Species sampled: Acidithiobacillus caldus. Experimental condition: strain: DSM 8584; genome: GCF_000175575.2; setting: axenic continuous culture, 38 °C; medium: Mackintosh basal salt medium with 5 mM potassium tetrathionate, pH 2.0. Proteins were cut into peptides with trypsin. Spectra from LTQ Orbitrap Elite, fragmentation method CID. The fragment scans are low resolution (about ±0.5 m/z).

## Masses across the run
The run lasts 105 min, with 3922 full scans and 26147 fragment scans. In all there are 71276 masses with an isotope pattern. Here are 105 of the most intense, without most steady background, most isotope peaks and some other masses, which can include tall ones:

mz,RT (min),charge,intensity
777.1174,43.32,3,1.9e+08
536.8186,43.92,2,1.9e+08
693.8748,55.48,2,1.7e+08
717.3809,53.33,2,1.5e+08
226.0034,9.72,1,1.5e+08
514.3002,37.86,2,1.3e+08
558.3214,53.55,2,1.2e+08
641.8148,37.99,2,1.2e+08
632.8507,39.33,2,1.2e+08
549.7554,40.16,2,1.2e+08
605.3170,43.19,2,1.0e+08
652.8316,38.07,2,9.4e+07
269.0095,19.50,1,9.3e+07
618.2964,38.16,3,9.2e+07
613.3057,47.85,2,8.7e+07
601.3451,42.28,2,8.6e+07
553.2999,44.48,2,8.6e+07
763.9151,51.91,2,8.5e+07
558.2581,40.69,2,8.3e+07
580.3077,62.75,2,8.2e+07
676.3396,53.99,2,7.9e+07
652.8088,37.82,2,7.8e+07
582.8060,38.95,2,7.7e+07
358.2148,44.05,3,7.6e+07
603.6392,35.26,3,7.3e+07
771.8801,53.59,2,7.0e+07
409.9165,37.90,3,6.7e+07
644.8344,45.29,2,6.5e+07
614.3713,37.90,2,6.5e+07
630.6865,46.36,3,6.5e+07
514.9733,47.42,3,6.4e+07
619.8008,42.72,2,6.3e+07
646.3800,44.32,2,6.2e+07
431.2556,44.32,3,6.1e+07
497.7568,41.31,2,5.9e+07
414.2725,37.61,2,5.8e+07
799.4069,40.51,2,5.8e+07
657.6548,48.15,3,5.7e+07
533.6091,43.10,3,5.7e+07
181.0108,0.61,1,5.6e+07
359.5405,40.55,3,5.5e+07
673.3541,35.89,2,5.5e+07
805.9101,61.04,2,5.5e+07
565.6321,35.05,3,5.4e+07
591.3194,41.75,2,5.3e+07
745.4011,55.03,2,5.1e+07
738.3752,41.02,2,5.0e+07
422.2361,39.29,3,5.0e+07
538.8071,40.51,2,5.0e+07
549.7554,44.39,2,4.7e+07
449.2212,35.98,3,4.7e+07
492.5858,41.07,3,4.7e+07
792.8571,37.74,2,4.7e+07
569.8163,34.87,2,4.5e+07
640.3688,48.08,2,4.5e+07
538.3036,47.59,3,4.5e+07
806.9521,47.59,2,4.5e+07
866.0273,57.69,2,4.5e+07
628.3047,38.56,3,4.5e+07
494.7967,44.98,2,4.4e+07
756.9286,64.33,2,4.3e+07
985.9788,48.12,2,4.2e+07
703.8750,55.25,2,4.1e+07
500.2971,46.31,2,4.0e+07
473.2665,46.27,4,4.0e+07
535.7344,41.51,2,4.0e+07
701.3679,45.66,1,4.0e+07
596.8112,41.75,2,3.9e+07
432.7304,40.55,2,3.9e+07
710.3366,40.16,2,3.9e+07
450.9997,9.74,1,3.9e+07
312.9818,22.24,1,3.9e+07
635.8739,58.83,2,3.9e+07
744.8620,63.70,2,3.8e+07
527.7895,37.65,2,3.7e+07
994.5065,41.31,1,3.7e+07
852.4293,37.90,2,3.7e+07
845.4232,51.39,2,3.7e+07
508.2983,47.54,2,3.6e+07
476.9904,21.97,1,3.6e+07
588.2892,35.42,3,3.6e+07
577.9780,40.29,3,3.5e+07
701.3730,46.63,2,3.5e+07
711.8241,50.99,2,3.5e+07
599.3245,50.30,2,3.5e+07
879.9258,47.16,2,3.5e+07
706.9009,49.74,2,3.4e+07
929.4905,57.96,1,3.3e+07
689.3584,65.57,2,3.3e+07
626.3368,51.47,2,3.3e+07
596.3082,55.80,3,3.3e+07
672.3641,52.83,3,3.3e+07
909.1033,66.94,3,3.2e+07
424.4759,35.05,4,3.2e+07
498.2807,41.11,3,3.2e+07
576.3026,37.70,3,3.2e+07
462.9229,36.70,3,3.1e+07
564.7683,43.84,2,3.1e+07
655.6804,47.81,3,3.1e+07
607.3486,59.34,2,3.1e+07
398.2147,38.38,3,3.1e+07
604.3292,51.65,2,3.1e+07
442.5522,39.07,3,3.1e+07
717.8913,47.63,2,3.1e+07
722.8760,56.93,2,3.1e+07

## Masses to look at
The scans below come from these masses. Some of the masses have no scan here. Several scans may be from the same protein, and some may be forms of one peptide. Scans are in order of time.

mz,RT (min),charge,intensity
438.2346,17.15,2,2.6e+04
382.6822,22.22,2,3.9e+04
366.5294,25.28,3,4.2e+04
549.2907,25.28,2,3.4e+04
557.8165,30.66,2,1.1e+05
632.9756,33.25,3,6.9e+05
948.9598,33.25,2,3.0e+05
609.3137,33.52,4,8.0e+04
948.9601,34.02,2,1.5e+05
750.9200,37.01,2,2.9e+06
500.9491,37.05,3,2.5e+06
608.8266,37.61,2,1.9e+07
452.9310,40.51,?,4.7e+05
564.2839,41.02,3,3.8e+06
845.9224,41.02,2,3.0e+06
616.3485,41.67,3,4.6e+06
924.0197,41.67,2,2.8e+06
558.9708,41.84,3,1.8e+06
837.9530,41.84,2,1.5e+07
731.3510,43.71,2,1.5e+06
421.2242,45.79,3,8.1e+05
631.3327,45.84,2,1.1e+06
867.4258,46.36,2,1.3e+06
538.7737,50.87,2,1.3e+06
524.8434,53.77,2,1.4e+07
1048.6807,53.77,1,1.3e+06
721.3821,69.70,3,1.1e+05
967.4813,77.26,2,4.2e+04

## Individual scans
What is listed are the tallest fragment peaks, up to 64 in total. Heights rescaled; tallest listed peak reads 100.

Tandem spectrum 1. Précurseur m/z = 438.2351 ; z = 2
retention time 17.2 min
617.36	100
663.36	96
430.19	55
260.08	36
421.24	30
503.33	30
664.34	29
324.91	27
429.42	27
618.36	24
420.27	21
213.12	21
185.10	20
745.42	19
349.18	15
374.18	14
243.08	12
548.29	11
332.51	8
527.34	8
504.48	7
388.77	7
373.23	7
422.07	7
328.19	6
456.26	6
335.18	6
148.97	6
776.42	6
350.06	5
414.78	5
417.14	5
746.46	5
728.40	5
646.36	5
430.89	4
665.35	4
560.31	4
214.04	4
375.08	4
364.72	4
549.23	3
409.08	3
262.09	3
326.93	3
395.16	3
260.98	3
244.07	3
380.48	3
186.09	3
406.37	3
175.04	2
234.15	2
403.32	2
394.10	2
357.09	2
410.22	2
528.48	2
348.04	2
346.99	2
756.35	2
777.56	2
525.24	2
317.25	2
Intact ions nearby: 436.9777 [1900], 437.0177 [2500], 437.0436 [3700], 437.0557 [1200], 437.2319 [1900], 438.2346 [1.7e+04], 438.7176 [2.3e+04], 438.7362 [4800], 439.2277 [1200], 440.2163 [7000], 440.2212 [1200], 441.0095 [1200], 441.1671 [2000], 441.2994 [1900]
Proposed sequence: VLDQASSR
Match confidence: 0.99
Identified fragments:
| m/z | ion |
|---|---|
| 175.04 | y_1+ |
| 185.10 | a_2+ |
| 213.12 | b_2+ |
| 262.09 | y_2+ |
| 328.19 | b_3+ |
| 349.18 | y_3+ |
| 420.27 | y_4+ |
| 429.42 | prec-H2O++ |
| 430.19 | prec-NH3++ |
| 456.26 | b_4+ |
| 527.34 | b_5+ |
| 528.48 | b_5+ isotope |
| 548.29 | y_5+ |
| 549.23 | y_5+ isotope |
| 663.36 | y_6+ |
| 664.34 | y_6+ isotope |
| 776.42 | y_7+ |
| 777.56 | y_7+ isotope |

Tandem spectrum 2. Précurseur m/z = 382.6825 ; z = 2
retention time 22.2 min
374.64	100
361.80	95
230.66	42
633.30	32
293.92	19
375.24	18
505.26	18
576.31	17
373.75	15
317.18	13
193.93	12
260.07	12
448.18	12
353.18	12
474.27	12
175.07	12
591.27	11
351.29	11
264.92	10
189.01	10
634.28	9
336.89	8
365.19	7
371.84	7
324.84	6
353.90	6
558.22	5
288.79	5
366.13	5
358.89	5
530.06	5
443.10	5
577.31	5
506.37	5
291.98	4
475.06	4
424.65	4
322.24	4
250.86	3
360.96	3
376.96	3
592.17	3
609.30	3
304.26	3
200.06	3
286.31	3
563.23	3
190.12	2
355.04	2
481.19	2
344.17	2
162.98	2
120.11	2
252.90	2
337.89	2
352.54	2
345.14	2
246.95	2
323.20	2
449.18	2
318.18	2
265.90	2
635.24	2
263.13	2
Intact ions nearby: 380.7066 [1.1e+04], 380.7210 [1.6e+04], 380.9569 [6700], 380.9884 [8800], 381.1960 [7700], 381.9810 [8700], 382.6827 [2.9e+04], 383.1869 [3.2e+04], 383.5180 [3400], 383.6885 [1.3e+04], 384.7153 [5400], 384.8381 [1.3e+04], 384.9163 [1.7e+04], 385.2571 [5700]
Proposed sequence: MGAGMAAR
Match confidence: 0.99
Identified fragments:
| m/z | ion |
|---|---|
| 175.07 | y_1+ |
| 189.01 | b_2+ |
| 260.07 | b_3+ |
| 373.75 | prec-H2O++ |
| 374.64 | prec-NH3++ |
| 448.18 | y_4+ or b_5+ |
| 505.26 | y_5+ |
| 506.37 | y_5+ isotope |
| 558.22 | y_6-H2O+ |
| 576.31 | y_6+ |
| 577.31 | y_6+ isotope |
| 633.30 | y_7+ |
| 634.28 | y_7+ isotope |

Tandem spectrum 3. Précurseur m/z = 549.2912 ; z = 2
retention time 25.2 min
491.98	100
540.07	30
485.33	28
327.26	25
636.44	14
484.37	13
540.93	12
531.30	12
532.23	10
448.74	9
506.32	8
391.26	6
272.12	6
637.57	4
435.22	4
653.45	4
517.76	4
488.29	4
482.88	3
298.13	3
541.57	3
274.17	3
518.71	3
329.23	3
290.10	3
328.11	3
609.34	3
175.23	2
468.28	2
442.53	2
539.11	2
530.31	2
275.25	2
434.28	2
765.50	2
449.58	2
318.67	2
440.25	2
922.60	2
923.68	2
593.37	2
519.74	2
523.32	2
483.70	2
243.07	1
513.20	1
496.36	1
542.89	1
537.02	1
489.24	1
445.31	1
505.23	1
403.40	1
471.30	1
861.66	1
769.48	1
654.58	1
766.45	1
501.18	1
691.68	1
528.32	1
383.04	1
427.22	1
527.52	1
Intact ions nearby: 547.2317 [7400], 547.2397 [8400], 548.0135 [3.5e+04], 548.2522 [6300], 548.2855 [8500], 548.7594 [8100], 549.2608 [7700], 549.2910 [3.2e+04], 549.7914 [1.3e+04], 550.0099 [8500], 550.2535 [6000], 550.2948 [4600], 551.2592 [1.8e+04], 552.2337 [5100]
Proposed sequence: DSLEPARGPR
Match confidence: 0.98
Identified fragments:
| m/z | ion |
|---|---|
| 272.12 | y_2+ |
| 298.13 | b_3-H2O+ |
| 327.26 | y_6++ |
| 329.23 | y_3+ |
| 448.74 | y_8++ |
| 468.28 | y_4-NH3+ |
| 485.33 | y_4+ |
| 491.98 | y_9++ |
| 540.07 | prec-H2O++ |
| 636.44 | y_6-NH3+ |
| 637.57 | y_6-NH3+ isotope |
| 653.45 | y_6+ |
| 654.58 | y_6+ isotope |

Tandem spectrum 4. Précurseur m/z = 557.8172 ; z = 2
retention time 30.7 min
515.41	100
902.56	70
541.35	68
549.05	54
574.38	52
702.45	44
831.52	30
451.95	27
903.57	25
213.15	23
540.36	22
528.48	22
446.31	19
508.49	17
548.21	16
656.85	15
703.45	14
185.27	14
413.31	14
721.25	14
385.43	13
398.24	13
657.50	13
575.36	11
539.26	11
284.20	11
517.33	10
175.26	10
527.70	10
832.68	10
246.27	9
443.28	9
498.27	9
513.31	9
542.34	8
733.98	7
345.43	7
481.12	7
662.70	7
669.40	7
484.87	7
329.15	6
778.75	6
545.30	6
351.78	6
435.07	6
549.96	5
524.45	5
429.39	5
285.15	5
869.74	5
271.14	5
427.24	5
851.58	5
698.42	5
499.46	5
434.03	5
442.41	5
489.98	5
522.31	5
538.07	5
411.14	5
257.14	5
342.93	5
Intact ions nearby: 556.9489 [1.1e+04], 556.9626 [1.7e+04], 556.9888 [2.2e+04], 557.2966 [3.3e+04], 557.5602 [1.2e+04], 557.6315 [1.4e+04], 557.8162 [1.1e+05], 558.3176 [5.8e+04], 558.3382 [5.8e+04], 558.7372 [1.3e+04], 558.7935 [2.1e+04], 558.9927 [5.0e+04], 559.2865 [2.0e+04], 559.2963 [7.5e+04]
Proposed sequence: VLAEQGATVAR
Match confidence: 0.99
Identified fragments:
| m/z | ion |
|---|---|
| 175.26 | y_1+ |
| 185.27 | a_2+ |
| 213.15 | b_2+ |
| 246.27 | y_2+ |
| 284.20 | b_3+ |
| 351.78 | y_7++ |
| 413.31 | b_4+ |
| 429.39 | y_4-NH3+ |
| 446.31 | y_4+ |
| 451.95 | y_9++ |
| 508.49 | y_10++ |
| 513.31 | a_5+ |
| 517.33 | y_5+ |
| 541.35 | b_5+ |
| 542.34 | b_5+ isotope |
| 549.05 | prec-H2O++ |
| 574.38 | y_6+ |
| 575.36 | y_6+ isotope |
| 669.40 | b_7+ |
| 702.45 | y_7+ |
| 703.45 | y_7+ isotope |
| 831.52 | y_8+ |
| 832.68 | y_8+ isotope |
| 851.58 | b_9-H2O+ |
| 902.56 | y_9+ |
| 903.57 | y_9+ isotope |

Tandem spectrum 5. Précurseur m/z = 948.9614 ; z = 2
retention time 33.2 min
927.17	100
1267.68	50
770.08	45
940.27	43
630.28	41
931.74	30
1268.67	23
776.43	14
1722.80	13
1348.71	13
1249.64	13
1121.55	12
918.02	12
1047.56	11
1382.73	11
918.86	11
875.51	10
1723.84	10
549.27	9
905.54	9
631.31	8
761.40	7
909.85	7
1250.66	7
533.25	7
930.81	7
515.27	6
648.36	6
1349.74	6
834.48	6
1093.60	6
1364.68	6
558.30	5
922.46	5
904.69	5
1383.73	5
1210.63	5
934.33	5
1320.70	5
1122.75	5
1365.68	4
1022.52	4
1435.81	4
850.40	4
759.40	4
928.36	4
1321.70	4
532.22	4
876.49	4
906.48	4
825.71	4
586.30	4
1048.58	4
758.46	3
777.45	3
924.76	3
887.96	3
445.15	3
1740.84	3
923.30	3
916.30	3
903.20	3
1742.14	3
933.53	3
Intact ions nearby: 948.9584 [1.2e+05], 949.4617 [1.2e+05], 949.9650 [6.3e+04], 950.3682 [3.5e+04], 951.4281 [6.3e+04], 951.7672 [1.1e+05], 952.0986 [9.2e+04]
Proposed sequence: TQERDGYTAVQVSTGER
Match confidence: 0.99
Identified fragments:
| m/z | ion |
|---|---|
| 445.15 | y_4-NH3+ |
| 515.27 | b_4+ |
| 532.22 | y_5-NH3+ |
| 549.27 | y_5+ |
| 630.28 | b_5+ |
| 648.36 | y_6+ |
| 758.46 | y_7-H2O+ |
| 759.40 | y_7-NH3+ |
| 770.08 | y_14++ |
| 776.43 | y_7+ |
| 777.45 | y_7+ isotope |
| 834.48 | y_15++ |
| 850.40 | b_7+ |
| 875.51 | y_8+ |
| 876.49 | y_8+ isotope |
| 933.53 | b_8-H2O+ |
| 934.33 | b_8-NH3+ |
| 940.27 | prec-H2O++ |
| 1022.52 | b_9+ |
| 1047.56 | y_10+ |
| 1048.58 | y_10+ isotope |
| 1093.60 | a_10+ |
| 1121.55 | b_10+ |
| 1210.63 | y_11+ |
| 1249.64 | b_11+ |
| 1267.68 | y_12+ |
| 1268.67 | y_12+ isotope |
| 1320.70 | a_12+ |
| 1348.71 | b_12+ |
| 1349.74 | b_12+ isotope |
| 1364.68 | y_13-H2O+ |
| 1382.73 | y_13+ |
| 1383.73 | y_13+ isotope |
| 1435.81 | b_13+ |
| 1722.80 | b_16+ |
| 1723.84 | b_16+ isotope |

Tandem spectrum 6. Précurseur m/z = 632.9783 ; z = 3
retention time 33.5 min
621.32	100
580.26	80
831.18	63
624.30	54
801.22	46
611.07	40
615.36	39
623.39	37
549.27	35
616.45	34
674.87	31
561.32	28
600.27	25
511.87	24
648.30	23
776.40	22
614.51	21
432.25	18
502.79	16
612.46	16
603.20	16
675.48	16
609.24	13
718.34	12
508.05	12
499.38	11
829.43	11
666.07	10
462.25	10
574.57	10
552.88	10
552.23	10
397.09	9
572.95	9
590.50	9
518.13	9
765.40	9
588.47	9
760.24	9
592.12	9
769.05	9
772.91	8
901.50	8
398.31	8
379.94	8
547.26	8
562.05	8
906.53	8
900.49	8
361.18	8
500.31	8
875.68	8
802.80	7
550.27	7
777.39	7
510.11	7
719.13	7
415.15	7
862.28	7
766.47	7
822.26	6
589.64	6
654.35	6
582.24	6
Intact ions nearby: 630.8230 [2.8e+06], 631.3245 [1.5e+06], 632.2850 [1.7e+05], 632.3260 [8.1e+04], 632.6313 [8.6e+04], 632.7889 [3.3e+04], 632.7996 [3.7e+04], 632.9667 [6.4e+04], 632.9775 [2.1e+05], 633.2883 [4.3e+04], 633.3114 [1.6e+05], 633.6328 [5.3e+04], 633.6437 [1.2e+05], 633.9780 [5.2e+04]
The same neutral mass as scan 5, in a different charge state and at about the same time. The peaks in common include that scan's y_5+, y_6+ and y_7+.
Proposed sequence: TQERDGYTAVQVSTGER
Match confidence: 0.90
Identified fragments:
| m/z | ion |
|---|---|
| 361.18 | y_3+ |
| 462.25 | y_4+ |
| 511.87 | b_9++ |
| 549.27 | y_5+ |
| 550.27 | y_5+ isotope |
| 561.32 | b_10++ |
| 648.30 | y_6+ |
| 674.87 | b_12++ |
| 718.34 | b_13++ |
| 769.05 | b_14++ |
| 776.40 | y_7+ |
| 777.39 | y_7+ isotope |

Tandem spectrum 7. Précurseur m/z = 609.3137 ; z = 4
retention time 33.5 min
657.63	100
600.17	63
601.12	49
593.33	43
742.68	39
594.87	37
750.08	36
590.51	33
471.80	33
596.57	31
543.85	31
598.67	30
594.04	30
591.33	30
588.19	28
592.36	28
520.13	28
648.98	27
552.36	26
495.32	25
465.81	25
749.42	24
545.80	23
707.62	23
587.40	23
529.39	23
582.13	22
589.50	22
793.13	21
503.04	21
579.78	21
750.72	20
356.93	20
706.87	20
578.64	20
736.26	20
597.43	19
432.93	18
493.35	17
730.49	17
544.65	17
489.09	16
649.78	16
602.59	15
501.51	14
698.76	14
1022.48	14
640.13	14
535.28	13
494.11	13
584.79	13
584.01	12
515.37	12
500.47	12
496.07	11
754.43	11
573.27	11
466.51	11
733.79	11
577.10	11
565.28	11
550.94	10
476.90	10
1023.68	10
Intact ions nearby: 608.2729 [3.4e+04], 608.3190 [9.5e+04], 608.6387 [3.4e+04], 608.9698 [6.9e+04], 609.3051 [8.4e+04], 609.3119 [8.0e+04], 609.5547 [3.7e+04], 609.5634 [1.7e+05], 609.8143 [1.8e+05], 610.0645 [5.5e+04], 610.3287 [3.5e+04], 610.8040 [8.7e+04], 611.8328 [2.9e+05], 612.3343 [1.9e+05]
Proposed sequence: TQERDGYTAVQVSTGERRPQR
Match confidence: 0.99
Identified fragments:
| m/z | ion |
|---|---|
| 471.80 | y_12+++ |
| 515.37 | b_4+ |
| 543.85 | y_9++ |
| 593.33 | y_10++ |
| 657.63 | y_11++ |
| 706.87 | y_12++ |
| 742.68 | y_13++ |
| 793.13 | y_14++ |
| 1022.48 | b_9+ |

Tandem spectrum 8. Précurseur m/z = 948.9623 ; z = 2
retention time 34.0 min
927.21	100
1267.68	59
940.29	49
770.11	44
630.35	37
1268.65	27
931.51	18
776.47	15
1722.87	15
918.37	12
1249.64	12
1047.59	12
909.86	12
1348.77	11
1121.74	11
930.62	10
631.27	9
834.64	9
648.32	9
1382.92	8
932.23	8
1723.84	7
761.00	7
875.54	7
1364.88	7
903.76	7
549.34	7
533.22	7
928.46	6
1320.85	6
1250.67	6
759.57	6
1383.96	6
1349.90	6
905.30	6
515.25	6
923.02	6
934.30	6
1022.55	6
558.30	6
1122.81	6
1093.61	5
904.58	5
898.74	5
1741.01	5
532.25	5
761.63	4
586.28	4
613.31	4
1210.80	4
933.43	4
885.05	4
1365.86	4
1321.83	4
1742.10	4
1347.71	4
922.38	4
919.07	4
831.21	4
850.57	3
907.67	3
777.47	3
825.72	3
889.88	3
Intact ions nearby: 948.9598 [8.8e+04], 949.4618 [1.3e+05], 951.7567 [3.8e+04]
Same precursor as scan 5. Shared peaks include that scan's y_7+, y_8+, y_10+, y_11+, y_12+, y_13+, y_14++ and y_15++.
Proposed sequence: TQERDGYTAVQVSTGER
Match confidence: 0.99
Identified fragments:
| m/z | ion |
|---|---|
| 515.25 | b_4+ |
| 532.25 | y_5-NH3+ |
| 549.34 | y_5+ |
| 613.31 | b_5-NH3+ |
| 630.35 | b_5+ |
| 631.27 | b_5+ isotope |
| 648.32 | y_6+ |
| 770.11 | y_14++ |
| 776.47 | y_7+ |
| 777.47 | y_7+ isotope |
| 834.64 | y_15++ |
| 850.57 | b_7+ |
| 875.54 | y_8+ |
| 898.74 | y_16++ |
| 940.29 | prec-H2O++ |
| 1022.55 | b_9+ |
| 1047.59 | y_10+ |
| 1093.61 | a_10+ |
| 1121.74 | b_10+ |
| 1122.81 | b_10+ isotope |
| 1210.80 | y_11+ |
| 1249.64 | b_11+ |
| 1267.68 | y_12+ |
| 1268.65 | y_12+ isotope |
| 1348.77 | b_12+ |
| 1349.90 | b_12+ isotope |
| 1382.92 | y_13+ |
| 1383.96 | y_13+ isotope |
| 1722.87 | b_16+ |
| 1723.84 | b_16+ isotope |

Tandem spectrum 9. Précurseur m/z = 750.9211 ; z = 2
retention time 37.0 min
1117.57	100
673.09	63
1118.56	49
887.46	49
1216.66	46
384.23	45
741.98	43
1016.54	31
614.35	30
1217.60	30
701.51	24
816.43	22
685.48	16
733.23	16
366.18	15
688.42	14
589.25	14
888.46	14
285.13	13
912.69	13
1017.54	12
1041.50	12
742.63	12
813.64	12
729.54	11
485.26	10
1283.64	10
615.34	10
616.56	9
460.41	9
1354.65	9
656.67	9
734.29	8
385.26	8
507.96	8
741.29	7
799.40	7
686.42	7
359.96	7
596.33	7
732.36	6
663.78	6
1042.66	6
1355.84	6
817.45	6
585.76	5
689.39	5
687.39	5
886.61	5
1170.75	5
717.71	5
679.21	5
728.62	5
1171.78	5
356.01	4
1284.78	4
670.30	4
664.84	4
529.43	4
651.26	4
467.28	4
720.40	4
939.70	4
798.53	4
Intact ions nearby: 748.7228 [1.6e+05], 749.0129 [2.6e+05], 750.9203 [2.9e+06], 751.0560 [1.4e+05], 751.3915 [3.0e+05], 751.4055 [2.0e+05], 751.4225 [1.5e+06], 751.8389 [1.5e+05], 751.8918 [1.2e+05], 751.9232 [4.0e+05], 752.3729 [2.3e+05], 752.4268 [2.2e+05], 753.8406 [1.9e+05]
Proposed sequence: VGKVTEAQVEEIAK
Match confidence: 0.99
Identified fragments:
| m/z | ion |
|---|---|
| 285.13 | b_3+ |
| 366.18 | b_4-H2O+ |
| 384.23 | b_4+ |
| 385.26 | b_4+ isotope |
| 460.41 | y_4+ |
| 467.28 | b_5-H2O+ |
| 485.26 | b_5+ |
| 585.76 | b_11++ |
| 589.25 | y_5+ |
| 596.33 | b_6-H2O+ |
| 614.35 | b_6+ |
| 615.34 | b_6+ isotope |
| 670.30 | y_6-H2O+ |
| 673.09 | y_12++ |
| 685.48 | b_7+ |
| 686.42 | b_7+ isotope |
| 688.42 | y_6+ |
| 689.39 | y_6+ isotope |
| 701.51 | y_13++ |
| 741.98 | prec-H2O++ |
| 798.53 | y_7-H2O+ |
| 799.40 | y_7-NH3+ |
| 816.43 | y_7+ |
| 817.45 | y_7+ isotope |
| 887.46 | y_8+ |
| 888.46 | y_8+ isotope |
| 1016.54 | y_9+ |
| 1017.54 | y_9+ isotope |
| 1041.50 | b_10+ |
| 1042.66 | b_10+ isotope |
| 1117.57 | y_10+ |
| 1118.56 | y_10+ isotope |
| 1216.66 | y_11+ |
| 1217.60 | y_11+ isotope |
| 1283.64 | b_12+ |
| 1284.78 | b_12+ isotope |
| 1354.65 | b_13+ |
| 1355.84 | b_13+ isotope |

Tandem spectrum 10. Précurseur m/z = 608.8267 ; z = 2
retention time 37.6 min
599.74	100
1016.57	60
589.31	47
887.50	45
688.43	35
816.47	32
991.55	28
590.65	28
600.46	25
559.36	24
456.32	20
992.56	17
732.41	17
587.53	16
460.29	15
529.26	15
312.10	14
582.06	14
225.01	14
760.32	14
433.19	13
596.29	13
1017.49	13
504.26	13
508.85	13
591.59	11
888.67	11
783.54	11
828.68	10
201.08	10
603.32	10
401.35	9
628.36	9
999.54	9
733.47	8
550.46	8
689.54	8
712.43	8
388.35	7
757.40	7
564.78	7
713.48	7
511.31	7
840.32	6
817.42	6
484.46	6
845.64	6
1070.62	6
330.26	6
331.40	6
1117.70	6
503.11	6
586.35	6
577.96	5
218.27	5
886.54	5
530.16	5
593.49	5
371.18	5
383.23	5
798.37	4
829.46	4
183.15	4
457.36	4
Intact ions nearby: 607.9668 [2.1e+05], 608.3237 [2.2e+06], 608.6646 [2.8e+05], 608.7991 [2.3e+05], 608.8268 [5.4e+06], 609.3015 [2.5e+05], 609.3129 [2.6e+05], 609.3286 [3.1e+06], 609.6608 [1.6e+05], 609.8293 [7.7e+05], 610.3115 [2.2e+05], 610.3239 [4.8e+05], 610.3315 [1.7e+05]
Against scan 9, this peptide measures about 284.19 Da lighter. The peaks in common include scan 9's y_4+, y_5+, y_6+, y_7+, y_8+, y_9+ and y_10+. Moved by the same mass: scan 9's b_5+ to 201.08 (b_2+ here), b_6+ to 330.26 (b_3+ here), b_7+ to 401.35 (b_4+ here), b_10+ to 757.40 (b_7+ here), b_12+ to 999.54 (b_9+ here).
Proposed sequence: VTEAQVEEIAK
Match confidence: 0.99
Identified fragments:
| m/z | ion |
|---|---|
| 183.15 | b_2-H2O+ |
| 201.08 | b_2+ |
| 218.27 | y_2+ |
| 312.10 | b_3-H2O+ |
| 330.26 | b_3+ |
| 383.23 | b_4-H2O+ |
| 401.35 | b_4+ |
| 460.29 | y_4+ |
| 508.85 | y_9++ |
| 511.31 | b_5-H2O+ |
| 529.26 | b_5+ |
| 530.16 | b_5+ isotope |
| 550.46 | y_10-H2O++ |
| 559.36 | y_10++ |
| 589.31 | y_5+ |
| 599.74 | prec-H2O++ |
| 628.36 | b_6+ |
| 688.43 | y_6+ |
| 689.54 | y_6+ isotope |
| 757.40 | b_7+ |
| 798.37 | y_7-H2O+ |
| 816.47 | y_7+ |
| 817.42 | y_7+ isotope |
| 886.54 | b_8+ |
| 887.50 | y_8+ |
| 888.67 | y_8+ isotope |
| 999.54 | b_9+ |
| 1016.57 | y_9+ |
| 1017.49 | y_9+ isotope |
| 1070.62 | b_10+ |
| 1117.70 | y_10+ |

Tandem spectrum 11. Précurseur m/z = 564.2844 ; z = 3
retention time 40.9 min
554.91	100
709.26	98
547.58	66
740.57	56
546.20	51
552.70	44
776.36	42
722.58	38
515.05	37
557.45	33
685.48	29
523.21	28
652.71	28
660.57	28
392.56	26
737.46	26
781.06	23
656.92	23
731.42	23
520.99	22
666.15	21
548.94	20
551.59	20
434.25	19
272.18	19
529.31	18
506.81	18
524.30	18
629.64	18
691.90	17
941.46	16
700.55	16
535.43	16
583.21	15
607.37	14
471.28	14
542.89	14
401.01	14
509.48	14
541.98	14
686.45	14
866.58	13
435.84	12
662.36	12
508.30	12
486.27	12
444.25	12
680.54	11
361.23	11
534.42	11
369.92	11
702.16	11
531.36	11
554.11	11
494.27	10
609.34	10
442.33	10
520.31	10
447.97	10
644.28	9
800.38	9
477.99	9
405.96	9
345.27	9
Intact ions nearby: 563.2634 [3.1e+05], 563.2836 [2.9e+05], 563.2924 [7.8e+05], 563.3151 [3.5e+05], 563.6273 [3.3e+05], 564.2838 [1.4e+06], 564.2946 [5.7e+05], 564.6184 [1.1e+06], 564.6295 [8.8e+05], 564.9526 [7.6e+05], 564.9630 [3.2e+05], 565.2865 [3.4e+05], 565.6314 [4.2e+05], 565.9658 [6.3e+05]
Proposed sequence: TKMPDLNTQDLESAK
Match confidence: 0.99
Identified fragments:
| m/z | ion |
|---|---|
| 361.23 | b_3+ |
| 401.01 | b_7++ |
| 434.25 | y_4+ |
| 515.05 | b_9++ |
| 529.31 | y_5-H2O+ |
| 547.58 | y_5+ |
| 629.64 | b_11++ |
| 644.28 | y_6-H2O+ |
| 662.36 | y_6+ |
| 666.15 | y_12++ |
| 731.42 | y_13++ |
| 737.46 | b_13++ |
| 800.38 | b_7+ |

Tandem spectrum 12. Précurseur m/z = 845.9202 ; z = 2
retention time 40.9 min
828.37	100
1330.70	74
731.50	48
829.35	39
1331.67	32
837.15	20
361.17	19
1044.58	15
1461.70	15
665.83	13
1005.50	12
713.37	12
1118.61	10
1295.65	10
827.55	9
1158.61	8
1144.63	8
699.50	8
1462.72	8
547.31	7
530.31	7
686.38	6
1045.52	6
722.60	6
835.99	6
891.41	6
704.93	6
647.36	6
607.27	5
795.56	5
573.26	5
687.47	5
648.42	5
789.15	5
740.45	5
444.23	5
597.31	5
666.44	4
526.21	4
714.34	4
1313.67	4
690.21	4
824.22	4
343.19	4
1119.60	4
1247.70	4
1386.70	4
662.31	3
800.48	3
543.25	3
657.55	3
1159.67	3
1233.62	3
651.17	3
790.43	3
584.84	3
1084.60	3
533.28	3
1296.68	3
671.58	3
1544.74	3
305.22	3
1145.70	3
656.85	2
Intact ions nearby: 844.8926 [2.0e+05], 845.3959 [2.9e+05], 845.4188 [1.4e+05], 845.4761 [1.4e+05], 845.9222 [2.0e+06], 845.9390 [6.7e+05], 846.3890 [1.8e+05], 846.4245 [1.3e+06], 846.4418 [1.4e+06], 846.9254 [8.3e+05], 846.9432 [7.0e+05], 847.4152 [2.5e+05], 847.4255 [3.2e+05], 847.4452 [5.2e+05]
The same neutral mass as scan 11, in a different charge state and at about the same time. Recurring here: scan 11's b_3+, b_7+, y_5+, y_6+, y_12++ and y_13++.
Proposed sequence: TKMPDLNTQDLESAK
Match confidence: 0.99
Identified fragments:
| m/z | ion |
|---|---|
| 305.22 | y_3+ |
| 343.19 | b_3-H2O+ |
| 361.17 | b_3+ |
| 530.31 | y_5-NH3+ |
| 547.31 | y_5+ |
| 573.26 | b_5+ |
| 662.31 | y_6+ |
| 665.83 | y_12++ |
| 686.38 | b_6+ |
| 731.50 | y_13++ |
| 790.43 | y_7+ |
| 795.56 | y_14++ |
| 800.48 | b_7+ |
| 837.15 | prec-H2O++ |
| 891.41 | y_8+ |
| 1005.50 | y_9+ |
| 1118.61 | y_10+ |
| 1119.60 | y_10+ isotope |
| 1144.63 | b_10+ |
| 1145.70 | b_10+ isotope |
| 1233.62 | y_11+ |
| 1313.67 | y_12-NH3+ |
| 1330.70 | y_12+ |
| 1331.67 | y_12+ isotope |
| 1386.70 | b_12+ |
| 1461.70 | y_13+ |
| 1462.72 | y_13+ isotope |
| 1544.74 | b_14+ |

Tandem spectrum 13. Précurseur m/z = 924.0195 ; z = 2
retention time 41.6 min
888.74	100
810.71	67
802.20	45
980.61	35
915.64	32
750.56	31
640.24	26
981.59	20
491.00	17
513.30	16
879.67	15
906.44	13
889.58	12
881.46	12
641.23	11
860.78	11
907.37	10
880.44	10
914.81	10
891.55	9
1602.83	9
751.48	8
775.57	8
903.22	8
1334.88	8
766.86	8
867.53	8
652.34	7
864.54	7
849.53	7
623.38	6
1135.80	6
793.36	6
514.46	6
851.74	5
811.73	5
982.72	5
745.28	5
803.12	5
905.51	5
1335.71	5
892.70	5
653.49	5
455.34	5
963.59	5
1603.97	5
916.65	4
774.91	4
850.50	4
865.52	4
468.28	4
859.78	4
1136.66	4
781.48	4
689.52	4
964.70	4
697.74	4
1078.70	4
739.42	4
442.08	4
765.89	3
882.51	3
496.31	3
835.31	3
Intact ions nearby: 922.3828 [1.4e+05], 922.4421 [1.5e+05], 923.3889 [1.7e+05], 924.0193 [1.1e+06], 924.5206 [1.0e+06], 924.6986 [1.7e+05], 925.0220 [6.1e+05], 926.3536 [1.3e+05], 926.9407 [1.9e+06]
Proposed sequence: GAVPGANQGDVIVRPAVRA
Match confidence: 0.99
Identified fragments:
| m/z | ion |
|---|---|
| 491.00 | y_9++ |
| 496.31 | y_5-NH3+ |
| 513.30 | y_5+ |
| 514.46 | y_5+ isotope |
| 652.34 | y_6-NH3+ |
| 750.56 | y_7-H2O+ |
| 810.71 | y_16++ |
| 849.53 | b_10-H2O+ |
| 864.54 | y_8-NH3+ |
| 865.52 | y_8-NH3+ isotope |
| 867.53 | b_10+ |
| 879.67 | b_18++ |
| 881.46 | y_8+ |
| 882.51 | y_8+ isotope |
| 914.81 | prec-H2O++ |
| 963.59 | y_9-NH3+ |
| 980.61 | y_9+ |
| 981.59 | y_9+ isotope |
| 1078.70 | y_10-NH3+ |
| 1334.88 | b_14+ |
| 1335.71 | b_14+ isotope |
| 1602.83 | y_16-NH3+ |
| 1603.97 | y_16-NH3+ isotope |

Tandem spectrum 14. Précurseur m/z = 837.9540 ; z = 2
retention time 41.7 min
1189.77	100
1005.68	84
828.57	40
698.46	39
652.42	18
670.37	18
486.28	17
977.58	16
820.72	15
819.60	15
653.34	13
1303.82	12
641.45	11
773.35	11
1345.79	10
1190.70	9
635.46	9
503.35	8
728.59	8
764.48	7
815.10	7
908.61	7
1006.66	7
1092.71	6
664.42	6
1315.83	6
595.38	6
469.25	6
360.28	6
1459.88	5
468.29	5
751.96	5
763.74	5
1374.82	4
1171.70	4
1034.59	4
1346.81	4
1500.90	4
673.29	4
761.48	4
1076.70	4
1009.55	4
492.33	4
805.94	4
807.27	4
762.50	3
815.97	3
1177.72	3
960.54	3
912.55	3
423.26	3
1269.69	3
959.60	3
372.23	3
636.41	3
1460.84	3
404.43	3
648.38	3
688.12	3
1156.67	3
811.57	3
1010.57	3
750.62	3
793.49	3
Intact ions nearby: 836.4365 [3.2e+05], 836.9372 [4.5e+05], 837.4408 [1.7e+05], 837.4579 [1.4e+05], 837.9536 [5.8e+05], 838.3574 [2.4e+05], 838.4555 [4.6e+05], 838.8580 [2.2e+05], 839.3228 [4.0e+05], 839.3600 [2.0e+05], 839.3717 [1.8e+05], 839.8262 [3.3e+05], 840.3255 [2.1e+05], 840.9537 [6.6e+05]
Proposed sequence: ATQANPSPPIGPALGQR
Match confidence: 0.99
Identified fragments:
| m/z | ion |
|---|---|
| 360.28 | y_3+ |
| 372.23 | b_4+ |
| 468.29 | b_5-H2O+ |
| 469.25 | b_5-NH3+ |
| 486.28 | b_5+ |
| 503.35 | y_10++ |
| 595.38 | y_12++ |
| 641.45 | y_6+ |
| 652.42 | b_7-H2O+ |
| 670.37 | b_7+ |
| 688.12 | y_14++ |
| 698.46 | y_7+ |
| 751.96 | y_15++ |
| 811.57 | y_8+ |
| 828.57 | prec-H2O++ |
| 908.61 | y_9+ |
| 959.60 | b_10-H2O+ |
| 960.54 | b_10-NH3+ |
| 977.58 | b_10+ |
| 1005.68 | y_10+ |
| 1034.59 | b_11+ |
| 1092.71 | y_11+ |
| 1171.70 | y_12-H2O+ |
| 1189.77 | y_12+ |
| 1190.70 | y_12+ isotope |
| 1303.82 | y_13+ |
| 1315.83 | b_14+ |
| 1374.82 | y_14+ |
| 1500.90 | b_16+ |

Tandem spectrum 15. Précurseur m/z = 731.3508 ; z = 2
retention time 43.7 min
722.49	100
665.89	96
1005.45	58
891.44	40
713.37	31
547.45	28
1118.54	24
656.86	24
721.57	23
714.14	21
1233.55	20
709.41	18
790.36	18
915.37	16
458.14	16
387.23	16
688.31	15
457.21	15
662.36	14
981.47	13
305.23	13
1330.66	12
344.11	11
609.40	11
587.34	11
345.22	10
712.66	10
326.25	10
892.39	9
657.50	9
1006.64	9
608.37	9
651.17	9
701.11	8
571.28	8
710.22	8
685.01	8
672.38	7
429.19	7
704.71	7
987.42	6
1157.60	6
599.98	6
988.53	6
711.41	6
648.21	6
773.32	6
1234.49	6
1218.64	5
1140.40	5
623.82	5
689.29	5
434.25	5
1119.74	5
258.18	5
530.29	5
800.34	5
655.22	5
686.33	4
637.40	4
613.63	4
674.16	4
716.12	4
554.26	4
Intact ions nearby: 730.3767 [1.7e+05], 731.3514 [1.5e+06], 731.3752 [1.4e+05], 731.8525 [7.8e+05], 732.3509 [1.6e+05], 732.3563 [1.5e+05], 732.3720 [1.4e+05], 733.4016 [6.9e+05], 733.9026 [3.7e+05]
Compared with scan 12, this peptide measures about 229.14 Da lighter. The peaks in common include scan 12's y_6+, y_7+, y_8+, y_9+, y_10+, y_11+, y_12+ and y_12++. Shifted by that mass: that scan's b_5+ to 344.11 (b_3+ here), b_6+ to 457.21 (b_4+ here), b_7+ to 571.28 (b_5+ here), b_10+ to 915.37 (b_8+ here), b_12+ to 1157.60 (b_10+ here).
Proposed sequence: MPDLNTQDLESAK
Match confidence: 0.99
Identified fragments:
| m/z | ion |
|---|---|
| 305.23 | y_3+ |
| 326.25 | b_3-H2O+ |
| 344.11 | b_3+ |
| 429.19 | a_4+ |
| 434.25 | y_4+ |
| 457.21 | b_4+ |
| 530.29 | y_5-NH3+ |
| 547.45 | y_5+ |
| 554.26 | b_5-NH3+ |
| 571.28 | b_5+ |
| 608.37 | y_11-H2O++ |
| 655.22 | b_6-NH3+ |
| 656.86 | y_12-H2O++ |
| 662.36 | y_6+ |
| 665.89 | y_12++ |
| 672.38 | b_6+ |
| 722.49 | prec-H2O++ |
| 773.32 | y_7-NH3+ |
| 790.36 | y_7+ |
| 800.34 | b_7+ |
| 891.44 | y_8+ |
| 892.39 | y_8+ isotope |
| 915.37 | b_8+ |
| 987.42 | y_9-H2O+ |
| 1005.45 | y_9+ |
| 1006.64 | y_9+ isotope |
| 1118.54 | y_10+ |
| 1119.74 | y_10+ isotope |
| 1140.40 | b_10-NH3+ |
| 1157.60 | b_10+ |
| 1233.55 | y_11+ |
| 1234.49 | y_11+ isotope |
| 1330.66 | y_12+ |

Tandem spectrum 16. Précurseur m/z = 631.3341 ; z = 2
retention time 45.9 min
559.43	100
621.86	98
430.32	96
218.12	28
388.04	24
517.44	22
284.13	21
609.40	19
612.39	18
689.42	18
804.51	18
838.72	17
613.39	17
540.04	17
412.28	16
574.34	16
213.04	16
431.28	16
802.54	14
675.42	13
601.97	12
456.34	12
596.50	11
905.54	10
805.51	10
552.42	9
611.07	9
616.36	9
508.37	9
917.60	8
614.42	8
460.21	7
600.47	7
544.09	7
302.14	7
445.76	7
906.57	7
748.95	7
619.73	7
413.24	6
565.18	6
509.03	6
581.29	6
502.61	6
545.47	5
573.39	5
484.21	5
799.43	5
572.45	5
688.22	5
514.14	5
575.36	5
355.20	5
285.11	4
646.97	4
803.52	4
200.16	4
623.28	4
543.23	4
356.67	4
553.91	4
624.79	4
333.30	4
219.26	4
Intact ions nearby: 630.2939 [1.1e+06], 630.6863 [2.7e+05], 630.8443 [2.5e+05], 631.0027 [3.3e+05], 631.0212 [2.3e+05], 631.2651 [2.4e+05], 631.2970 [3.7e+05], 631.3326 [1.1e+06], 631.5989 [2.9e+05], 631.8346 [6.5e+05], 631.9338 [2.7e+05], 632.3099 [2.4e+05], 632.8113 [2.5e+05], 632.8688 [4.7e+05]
Proposed sequence: TGWDLDTLRGK
Match confidence: 0.99
Identified fragments:
| m/z | ion |
|---|---|
| 456.34 | y_4-NH3+ |
| 460.21 | b_4+ |
| 552.42 | y_9++ |
| 573.39 | b_5+ |
| 574.34 | y_5+ |
| 575.36 | y_5+ isotope |
| 621.86 | prec-H2O++ |
| 688.22 | b_6+ |
| 689.42 | y_6+ |
| 802.54 | y_7+ |
| 803.52 | y_7+ isotope |
| 917.60 | y_8+ |

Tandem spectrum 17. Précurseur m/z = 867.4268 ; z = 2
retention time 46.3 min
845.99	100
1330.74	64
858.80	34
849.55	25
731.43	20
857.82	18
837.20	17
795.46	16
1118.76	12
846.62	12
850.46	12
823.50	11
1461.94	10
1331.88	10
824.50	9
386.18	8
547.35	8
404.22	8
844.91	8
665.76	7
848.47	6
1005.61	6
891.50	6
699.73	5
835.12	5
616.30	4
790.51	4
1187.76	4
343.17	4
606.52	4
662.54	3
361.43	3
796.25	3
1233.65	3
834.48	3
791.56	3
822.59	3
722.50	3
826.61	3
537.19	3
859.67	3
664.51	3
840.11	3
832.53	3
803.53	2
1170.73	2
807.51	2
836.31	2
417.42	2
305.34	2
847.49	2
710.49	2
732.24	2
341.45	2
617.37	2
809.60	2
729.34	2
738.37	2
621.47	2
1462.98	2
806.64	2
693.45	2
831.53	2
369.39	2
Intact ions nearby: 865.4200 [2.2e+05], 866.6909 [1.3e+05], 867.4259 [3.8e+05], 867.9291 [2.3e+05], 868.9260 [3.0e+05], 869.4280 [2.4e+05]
Relative to scan 11, the neutral mass is about 43.01 Da heavier. Shared peaks include scan 11's y_5+, y_6+ and y_13++. Moved by the same mass: scan 11's b_3+ to 404.22.
Proposed sequence: (carb)-TKMPDLNTQDLESAK
Match confidence: 0.85
Other candidates: anything else - 0.15
Identified fragments:
| m/z | ion |
|---|---|
| 305.34 | y_3+ |
| 386.18 | b_3-H2O+ |
| 404.22 | b_3+ |
| 547.35 | y_5+ |
| 616.30 | b_5+ |
| 662.54 | y_6+ |
| 729.34 | b_6+ |
| 731.43 | y_13++ |
| 790.51 | y_7+ |
| 795.46 | y_14++ |
| 858.80 | prec-H2O++ |
| 891.50 | y_8+ |
| 1005.61 | y_9+ |
| 1118.76 | y_10+ |
| 1170.73 | b_10-NH3+ |
| 1187.76 | b_10+ |
| 1233.65 | y_11+ |
| 1330.74 | y_12+ |
| 1331.88 | y_12+ isotope |
| 1461.94 | y_13+ |
| 1462.98 | y_13+ isotope |

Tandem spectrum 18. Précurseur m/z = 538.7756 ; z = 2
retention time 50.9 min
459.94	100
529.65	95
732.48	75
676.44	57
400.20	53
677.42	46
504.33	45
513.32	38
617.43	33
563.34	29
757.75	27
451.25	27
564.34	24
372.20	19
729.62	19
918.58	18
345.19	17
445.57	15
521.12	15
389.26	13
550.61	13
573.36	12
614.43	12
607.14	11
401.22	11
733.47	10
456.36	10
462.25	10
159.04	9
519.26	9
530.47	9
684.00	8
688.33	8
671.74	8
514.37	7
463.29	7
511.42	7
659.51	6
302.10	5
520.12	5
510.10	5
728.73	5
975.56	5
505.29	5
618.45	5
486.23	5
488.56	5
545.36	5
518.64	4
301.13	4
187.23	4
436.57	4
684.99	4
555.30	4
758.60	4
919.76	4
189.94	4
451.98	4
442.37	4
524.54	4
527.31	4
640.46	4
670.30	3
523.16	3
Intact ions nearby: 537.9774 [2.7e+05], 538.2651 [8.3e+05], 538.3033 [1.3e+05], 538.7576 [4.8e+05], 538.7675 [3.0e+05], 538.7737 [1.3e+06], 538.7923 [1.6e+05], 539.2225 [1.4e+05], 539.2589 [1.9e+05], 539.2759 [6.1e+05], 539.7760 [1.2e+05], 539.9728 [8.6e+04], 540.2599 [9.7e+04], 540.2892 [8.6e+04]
Against scan 16, the neutral mass is about 185.12 Da lighter. The peaks in common include that scan's b_5+ and b_6+. Shifted by that mass, divided by the ion's charge: scan 16's y_5+ to 389.26 (y_3+ here), y_6+ to 504.33 (y_4+ here), y_7+ to 617.43 (y_5+ here), y_8+ to 732.48 (y_6+ here), y_9++ to 459.94 (y_7++ here).
Proposed sequence: TGWDLDTLR
Match confidence: 0.99
Identified fragments:
| m/z | ion |
|---|---|
| 345.19 | b_3+ |
| 372.20 | y_3-NH3+ |
| 389.26 | y_3+ |
| 442.37 | b_4-H2O+ |
| 459.94 | y_7++ |
| 486.23 | y_4-H2O+ |
| 504.33 | y_4+ |
| 505.29 | y_4+ isotope |
| 529.65 | prec-H2O++ |
| 545.36 | a_5+ |
| 555.30 | b_5-H2O+ |
| 573.36 | b_5+ |
| 617.43 | y_5+ |
| 618.45 | y_5+ isotope |
| 670.30 | b_6-H2O+ |
| 688.33 | b_6+ |
| 732.48 | y_6+ |
| 733.47 | y_6+ isotope |
| 918.58 | y_7+ |
| 919.76 | y_7+ isotope |
| 975.56 | y_8+ |

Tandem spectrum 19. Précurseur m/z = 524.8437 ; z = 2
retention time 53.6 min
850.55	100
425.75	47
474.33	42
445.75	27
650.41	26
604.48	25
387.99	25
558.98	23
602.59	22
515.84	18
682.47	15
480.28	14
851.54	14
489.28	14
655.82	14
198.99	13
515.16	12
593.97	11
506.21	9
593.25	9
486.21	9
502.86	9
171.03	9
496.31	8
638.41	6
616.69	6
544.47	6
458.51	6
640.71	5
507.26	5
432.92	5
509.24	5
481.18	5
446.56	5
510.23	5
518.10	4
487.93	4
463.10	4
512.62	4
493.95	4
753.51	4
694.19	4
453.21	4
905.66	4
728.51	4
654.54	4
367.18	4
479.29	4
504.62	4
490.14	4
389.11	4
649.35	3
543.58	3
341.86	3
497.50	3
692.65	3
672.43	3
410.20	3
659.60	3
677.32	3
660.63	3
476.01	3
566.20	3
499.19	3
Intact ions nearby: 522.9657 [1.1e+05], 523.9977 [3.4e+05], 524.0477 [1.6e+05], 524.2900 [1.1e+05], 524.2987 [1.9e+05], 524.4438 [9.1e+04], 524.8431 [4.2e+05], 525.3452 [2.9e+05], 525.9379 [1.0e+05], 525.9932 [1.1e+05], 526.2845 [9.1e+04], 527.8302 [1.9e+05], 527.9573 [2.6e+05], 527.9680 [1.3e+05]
Proposed sequence: TPPAPVLLLK
Match confidence: 0.98
Identified fragments:
| m/z | ion |
|---|---|
| 171.03 | a_2+ |
| 198.99 | b_2+ |
| 367.18 | b_4+ |
| 425.75 | y_8++ |
| 474.33 | y_9++ |
| 486.21 | y_4+ |
| 515.84 | prec-H2O++ |
| 682.47 | y_6+ |
| 753.51 | y_7+ |
| 850.55 | y_8+ |
| 851.54 | y_8+ isotope |

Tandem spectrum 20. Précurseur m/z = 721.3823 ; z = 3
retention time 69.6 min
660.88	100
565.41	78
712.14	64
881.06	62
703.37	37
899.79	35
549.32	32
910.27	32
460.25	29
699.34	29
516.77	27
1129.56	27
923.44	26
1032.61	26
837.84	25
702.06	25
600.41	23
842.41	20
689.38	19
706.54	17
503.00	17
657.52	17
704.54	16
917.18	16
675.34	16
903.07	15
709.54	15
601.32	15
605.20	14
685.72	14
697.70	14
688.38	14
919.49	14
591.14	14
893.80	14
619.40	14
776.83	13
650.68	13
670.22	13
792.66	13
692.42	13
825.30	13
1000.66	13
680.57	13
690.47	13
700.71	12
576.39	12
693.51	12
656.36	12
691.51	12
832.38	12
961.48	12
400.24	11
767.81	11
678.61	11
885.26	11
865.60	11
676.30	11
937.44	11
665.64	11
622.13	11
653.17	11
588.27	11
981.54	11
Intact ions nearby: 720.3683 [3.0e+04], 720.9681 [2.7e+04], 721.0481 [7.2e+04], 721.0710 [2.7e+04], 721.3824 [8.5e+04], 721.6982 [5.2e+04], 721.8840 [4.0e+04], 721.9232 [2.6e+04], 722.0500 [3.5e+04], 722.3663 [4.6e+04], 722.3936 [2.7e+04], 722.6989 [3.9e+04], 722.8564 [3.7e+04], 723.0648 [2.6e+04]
Proposed sequence: IGGHSPAWLLPAGFEDLGPAR selected as M+1
Match confidence: 0.99
Identified fragments:
| m/z | ion |
|---|---|
| 400.24 | y_4+ |
| 460.25 | b_9++ |
| 516.77 | y_10++ or b_10++ |
| 549.32 | b_6+ |
| 565.41 | y_11++ or b_11++ |
| 622.13 | y_12++ |
| 678.61 | y_13++ |
| 703.37 | b_14++ |
| 910.27 | b_18++ |
| 919.49 | b_9+ |
| 961.48 | y_9+ |
| 1032.61 | b_10+ or y_10+ |
| 1129.56 | y_11+ or b_11+ |

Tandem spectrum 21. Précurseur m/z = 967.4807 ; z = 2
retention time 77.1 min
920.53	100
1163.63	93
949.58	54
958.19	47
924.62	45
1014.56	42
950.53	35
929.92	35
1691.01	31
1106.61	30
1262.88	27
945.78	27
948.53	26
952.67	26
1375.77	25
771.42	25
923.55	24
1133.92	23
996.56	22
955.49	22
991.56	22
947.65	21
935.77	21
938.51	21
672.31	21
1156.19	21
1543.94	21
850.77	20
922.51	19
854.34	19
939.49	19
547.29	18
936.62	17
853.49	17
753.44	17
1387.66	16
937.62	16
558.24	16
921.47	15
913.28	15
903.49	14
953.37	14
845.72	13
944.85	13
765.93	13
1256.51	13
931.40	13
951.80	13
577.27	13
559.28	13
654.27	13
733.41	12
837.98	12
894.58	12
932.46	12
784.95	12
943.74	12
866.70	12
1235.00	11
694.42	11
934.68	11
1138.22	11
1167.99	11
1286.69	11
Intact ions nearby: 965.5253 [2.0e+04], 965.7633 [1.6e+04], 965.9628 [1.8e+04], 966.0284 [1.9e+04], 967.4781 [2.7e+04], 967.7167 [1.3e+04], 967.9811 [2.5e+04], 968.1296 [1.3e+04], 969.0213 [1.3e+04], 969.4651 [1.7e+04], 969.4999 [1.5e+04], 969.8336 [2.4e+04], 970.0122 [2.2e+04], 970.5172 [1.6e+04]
Proposed sequence: DGSWILVGDAPEFRFPAG
Match confidence: 0.99
Identified fragments:
| m/z | ion |
|---|---|
| 547.29 | y_5+ |
| 559.28 | b_5+ |
| 672.31 | b_6+ |
| 694.42 | y_6+ |
| 753.44 | b_7-H2O+ |
| 771.42 | b_7+ |
| 837.98 | y_15++ |
| 903.49 | y_8-NH3+ |
| 920.53 | y_8+ |
| 921.47 | y_8+ isotope |
| 929.92 | b_17++ |
| 958.19 | prec-H2O++ |
| 991.56 | y_9+ |
| 996.56 | b_10-H2O+ |
| 1014.56 | b_10+ |
| 1106.61 | y_10+ |
| 1163.63 | y_11+ |
| 1375.77 | y_13+ |
| 1387.66 | b_13+ |
| 1543.94 | b_14+ |
| 1691.01 | b_15+ |

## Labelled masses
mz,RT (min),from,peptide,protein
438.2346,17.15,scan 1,VLDQASSR,hisZ
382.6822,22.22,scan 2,MGAGMAAR,6-phosphogluconate dehydrogenase (A0A1E7YJR1)
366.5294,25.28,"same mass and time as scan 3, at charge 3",DSLEPARGPR,hisZ
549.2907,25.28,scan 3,DSLEPARGPR,hisZ
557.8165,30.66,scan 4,VLAEQGATVAR,6-phosphogluconate dehydrogenase (A0A1E7YJR1)
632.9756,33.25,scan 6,TQERDGYTAVQVSTGER,rplC
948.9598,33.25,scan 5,TQERDGYTAVQVSTGER,rplC
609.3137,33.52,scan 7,TQERDGYTAVQVSTGERRPQR,rplC
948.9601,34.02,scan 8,TQERDGYTAVQVSTGER,rplC
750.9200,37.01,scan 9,VGKVTEAQVEEIAK,rplK
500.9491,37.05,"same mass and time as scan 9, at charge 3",VGKVTEAQVEEIAK,rplK
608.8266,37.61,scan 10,VTEAQVEEIAK,rplK
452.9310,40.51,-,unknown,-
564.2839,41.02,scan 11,TKMPDLNTQDLESAK,rplK
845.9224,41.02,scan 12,TKMPDLNTQDLESAK,rplK
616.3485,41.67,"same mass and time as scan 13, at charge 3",GAVPGANQGDVIVRPAVRA,rplC
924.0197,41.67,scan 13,GAVPGANQGDVIVRPAVRA,rplC
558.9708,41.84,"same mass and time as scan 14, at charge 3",ATQANPSPPIGPALGQR,rplK
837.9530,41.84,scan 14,ATQANPSPPIGPALGQR,rplK
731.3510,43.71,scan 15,MPDLNTQDLESAK,rplK
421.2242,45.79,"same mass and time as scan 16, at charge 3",TGWDLDTLRGK,Sugar kinase (A0A1E7YYU3)
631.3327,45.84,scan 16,TGWDLDTLRGK,Sugar kinase (A0A1E7YYU3)
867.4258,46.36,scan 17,(carb)-TKMPDLNTQDLESAK,rplK
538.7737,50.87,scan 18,TGWDLDTLR,Sugar kinase (A0A1E7YYU3)
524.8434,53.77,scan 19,TPPAPVLLLK,rplK
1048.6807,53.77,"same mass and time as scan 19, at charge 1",TPPAPVLLLK,rplK
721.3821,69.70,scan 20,IGGHSPAWLLPAGFEDLGPAR selected as M+1,hisZ
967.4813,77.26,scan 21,DGSWILVGDAPEFRFPAG,hisZ

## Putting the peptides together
- Scans 1, 3, 20 and 21: 4 peptides of ATP phosphoribosyltransferase regulatory subunit (hisZ, A0A1E7YJD8). These scans cover residues 3-23, 72-79, 329-338 and 387-404 of its 404 residues.
- Scans 2 and 4: 2 peptides of 6-phosphogluconate dehydrogenase (BAE27_13905, A0A1E7YJR1). These scans cover residues 11-18 and 38-48 of its 304 residues.
- Scans 5, 6, 7, 8 and 13: 3 peptides of Large ribosomal subunit protein uL3 (rplC, A0A1E7YTU7). These scans cover residues 40-60 and 192-210 of its 210 residues.
- Scans 9, 10, 11, 12, 14, 15, 17 and 19: 6 peptides of Large ribosomal subunit protein uL11 (rplK, A0A1E7YQN5). These scans cover residues 15-31, 73-82 and 98-126 of its 142 residues.
- Scans 16 and 18: 2 peptides of Sugar kinase (BAE27_08375, A0A1E7YYU3). These scans cover residues 204-214 of its 314 residues.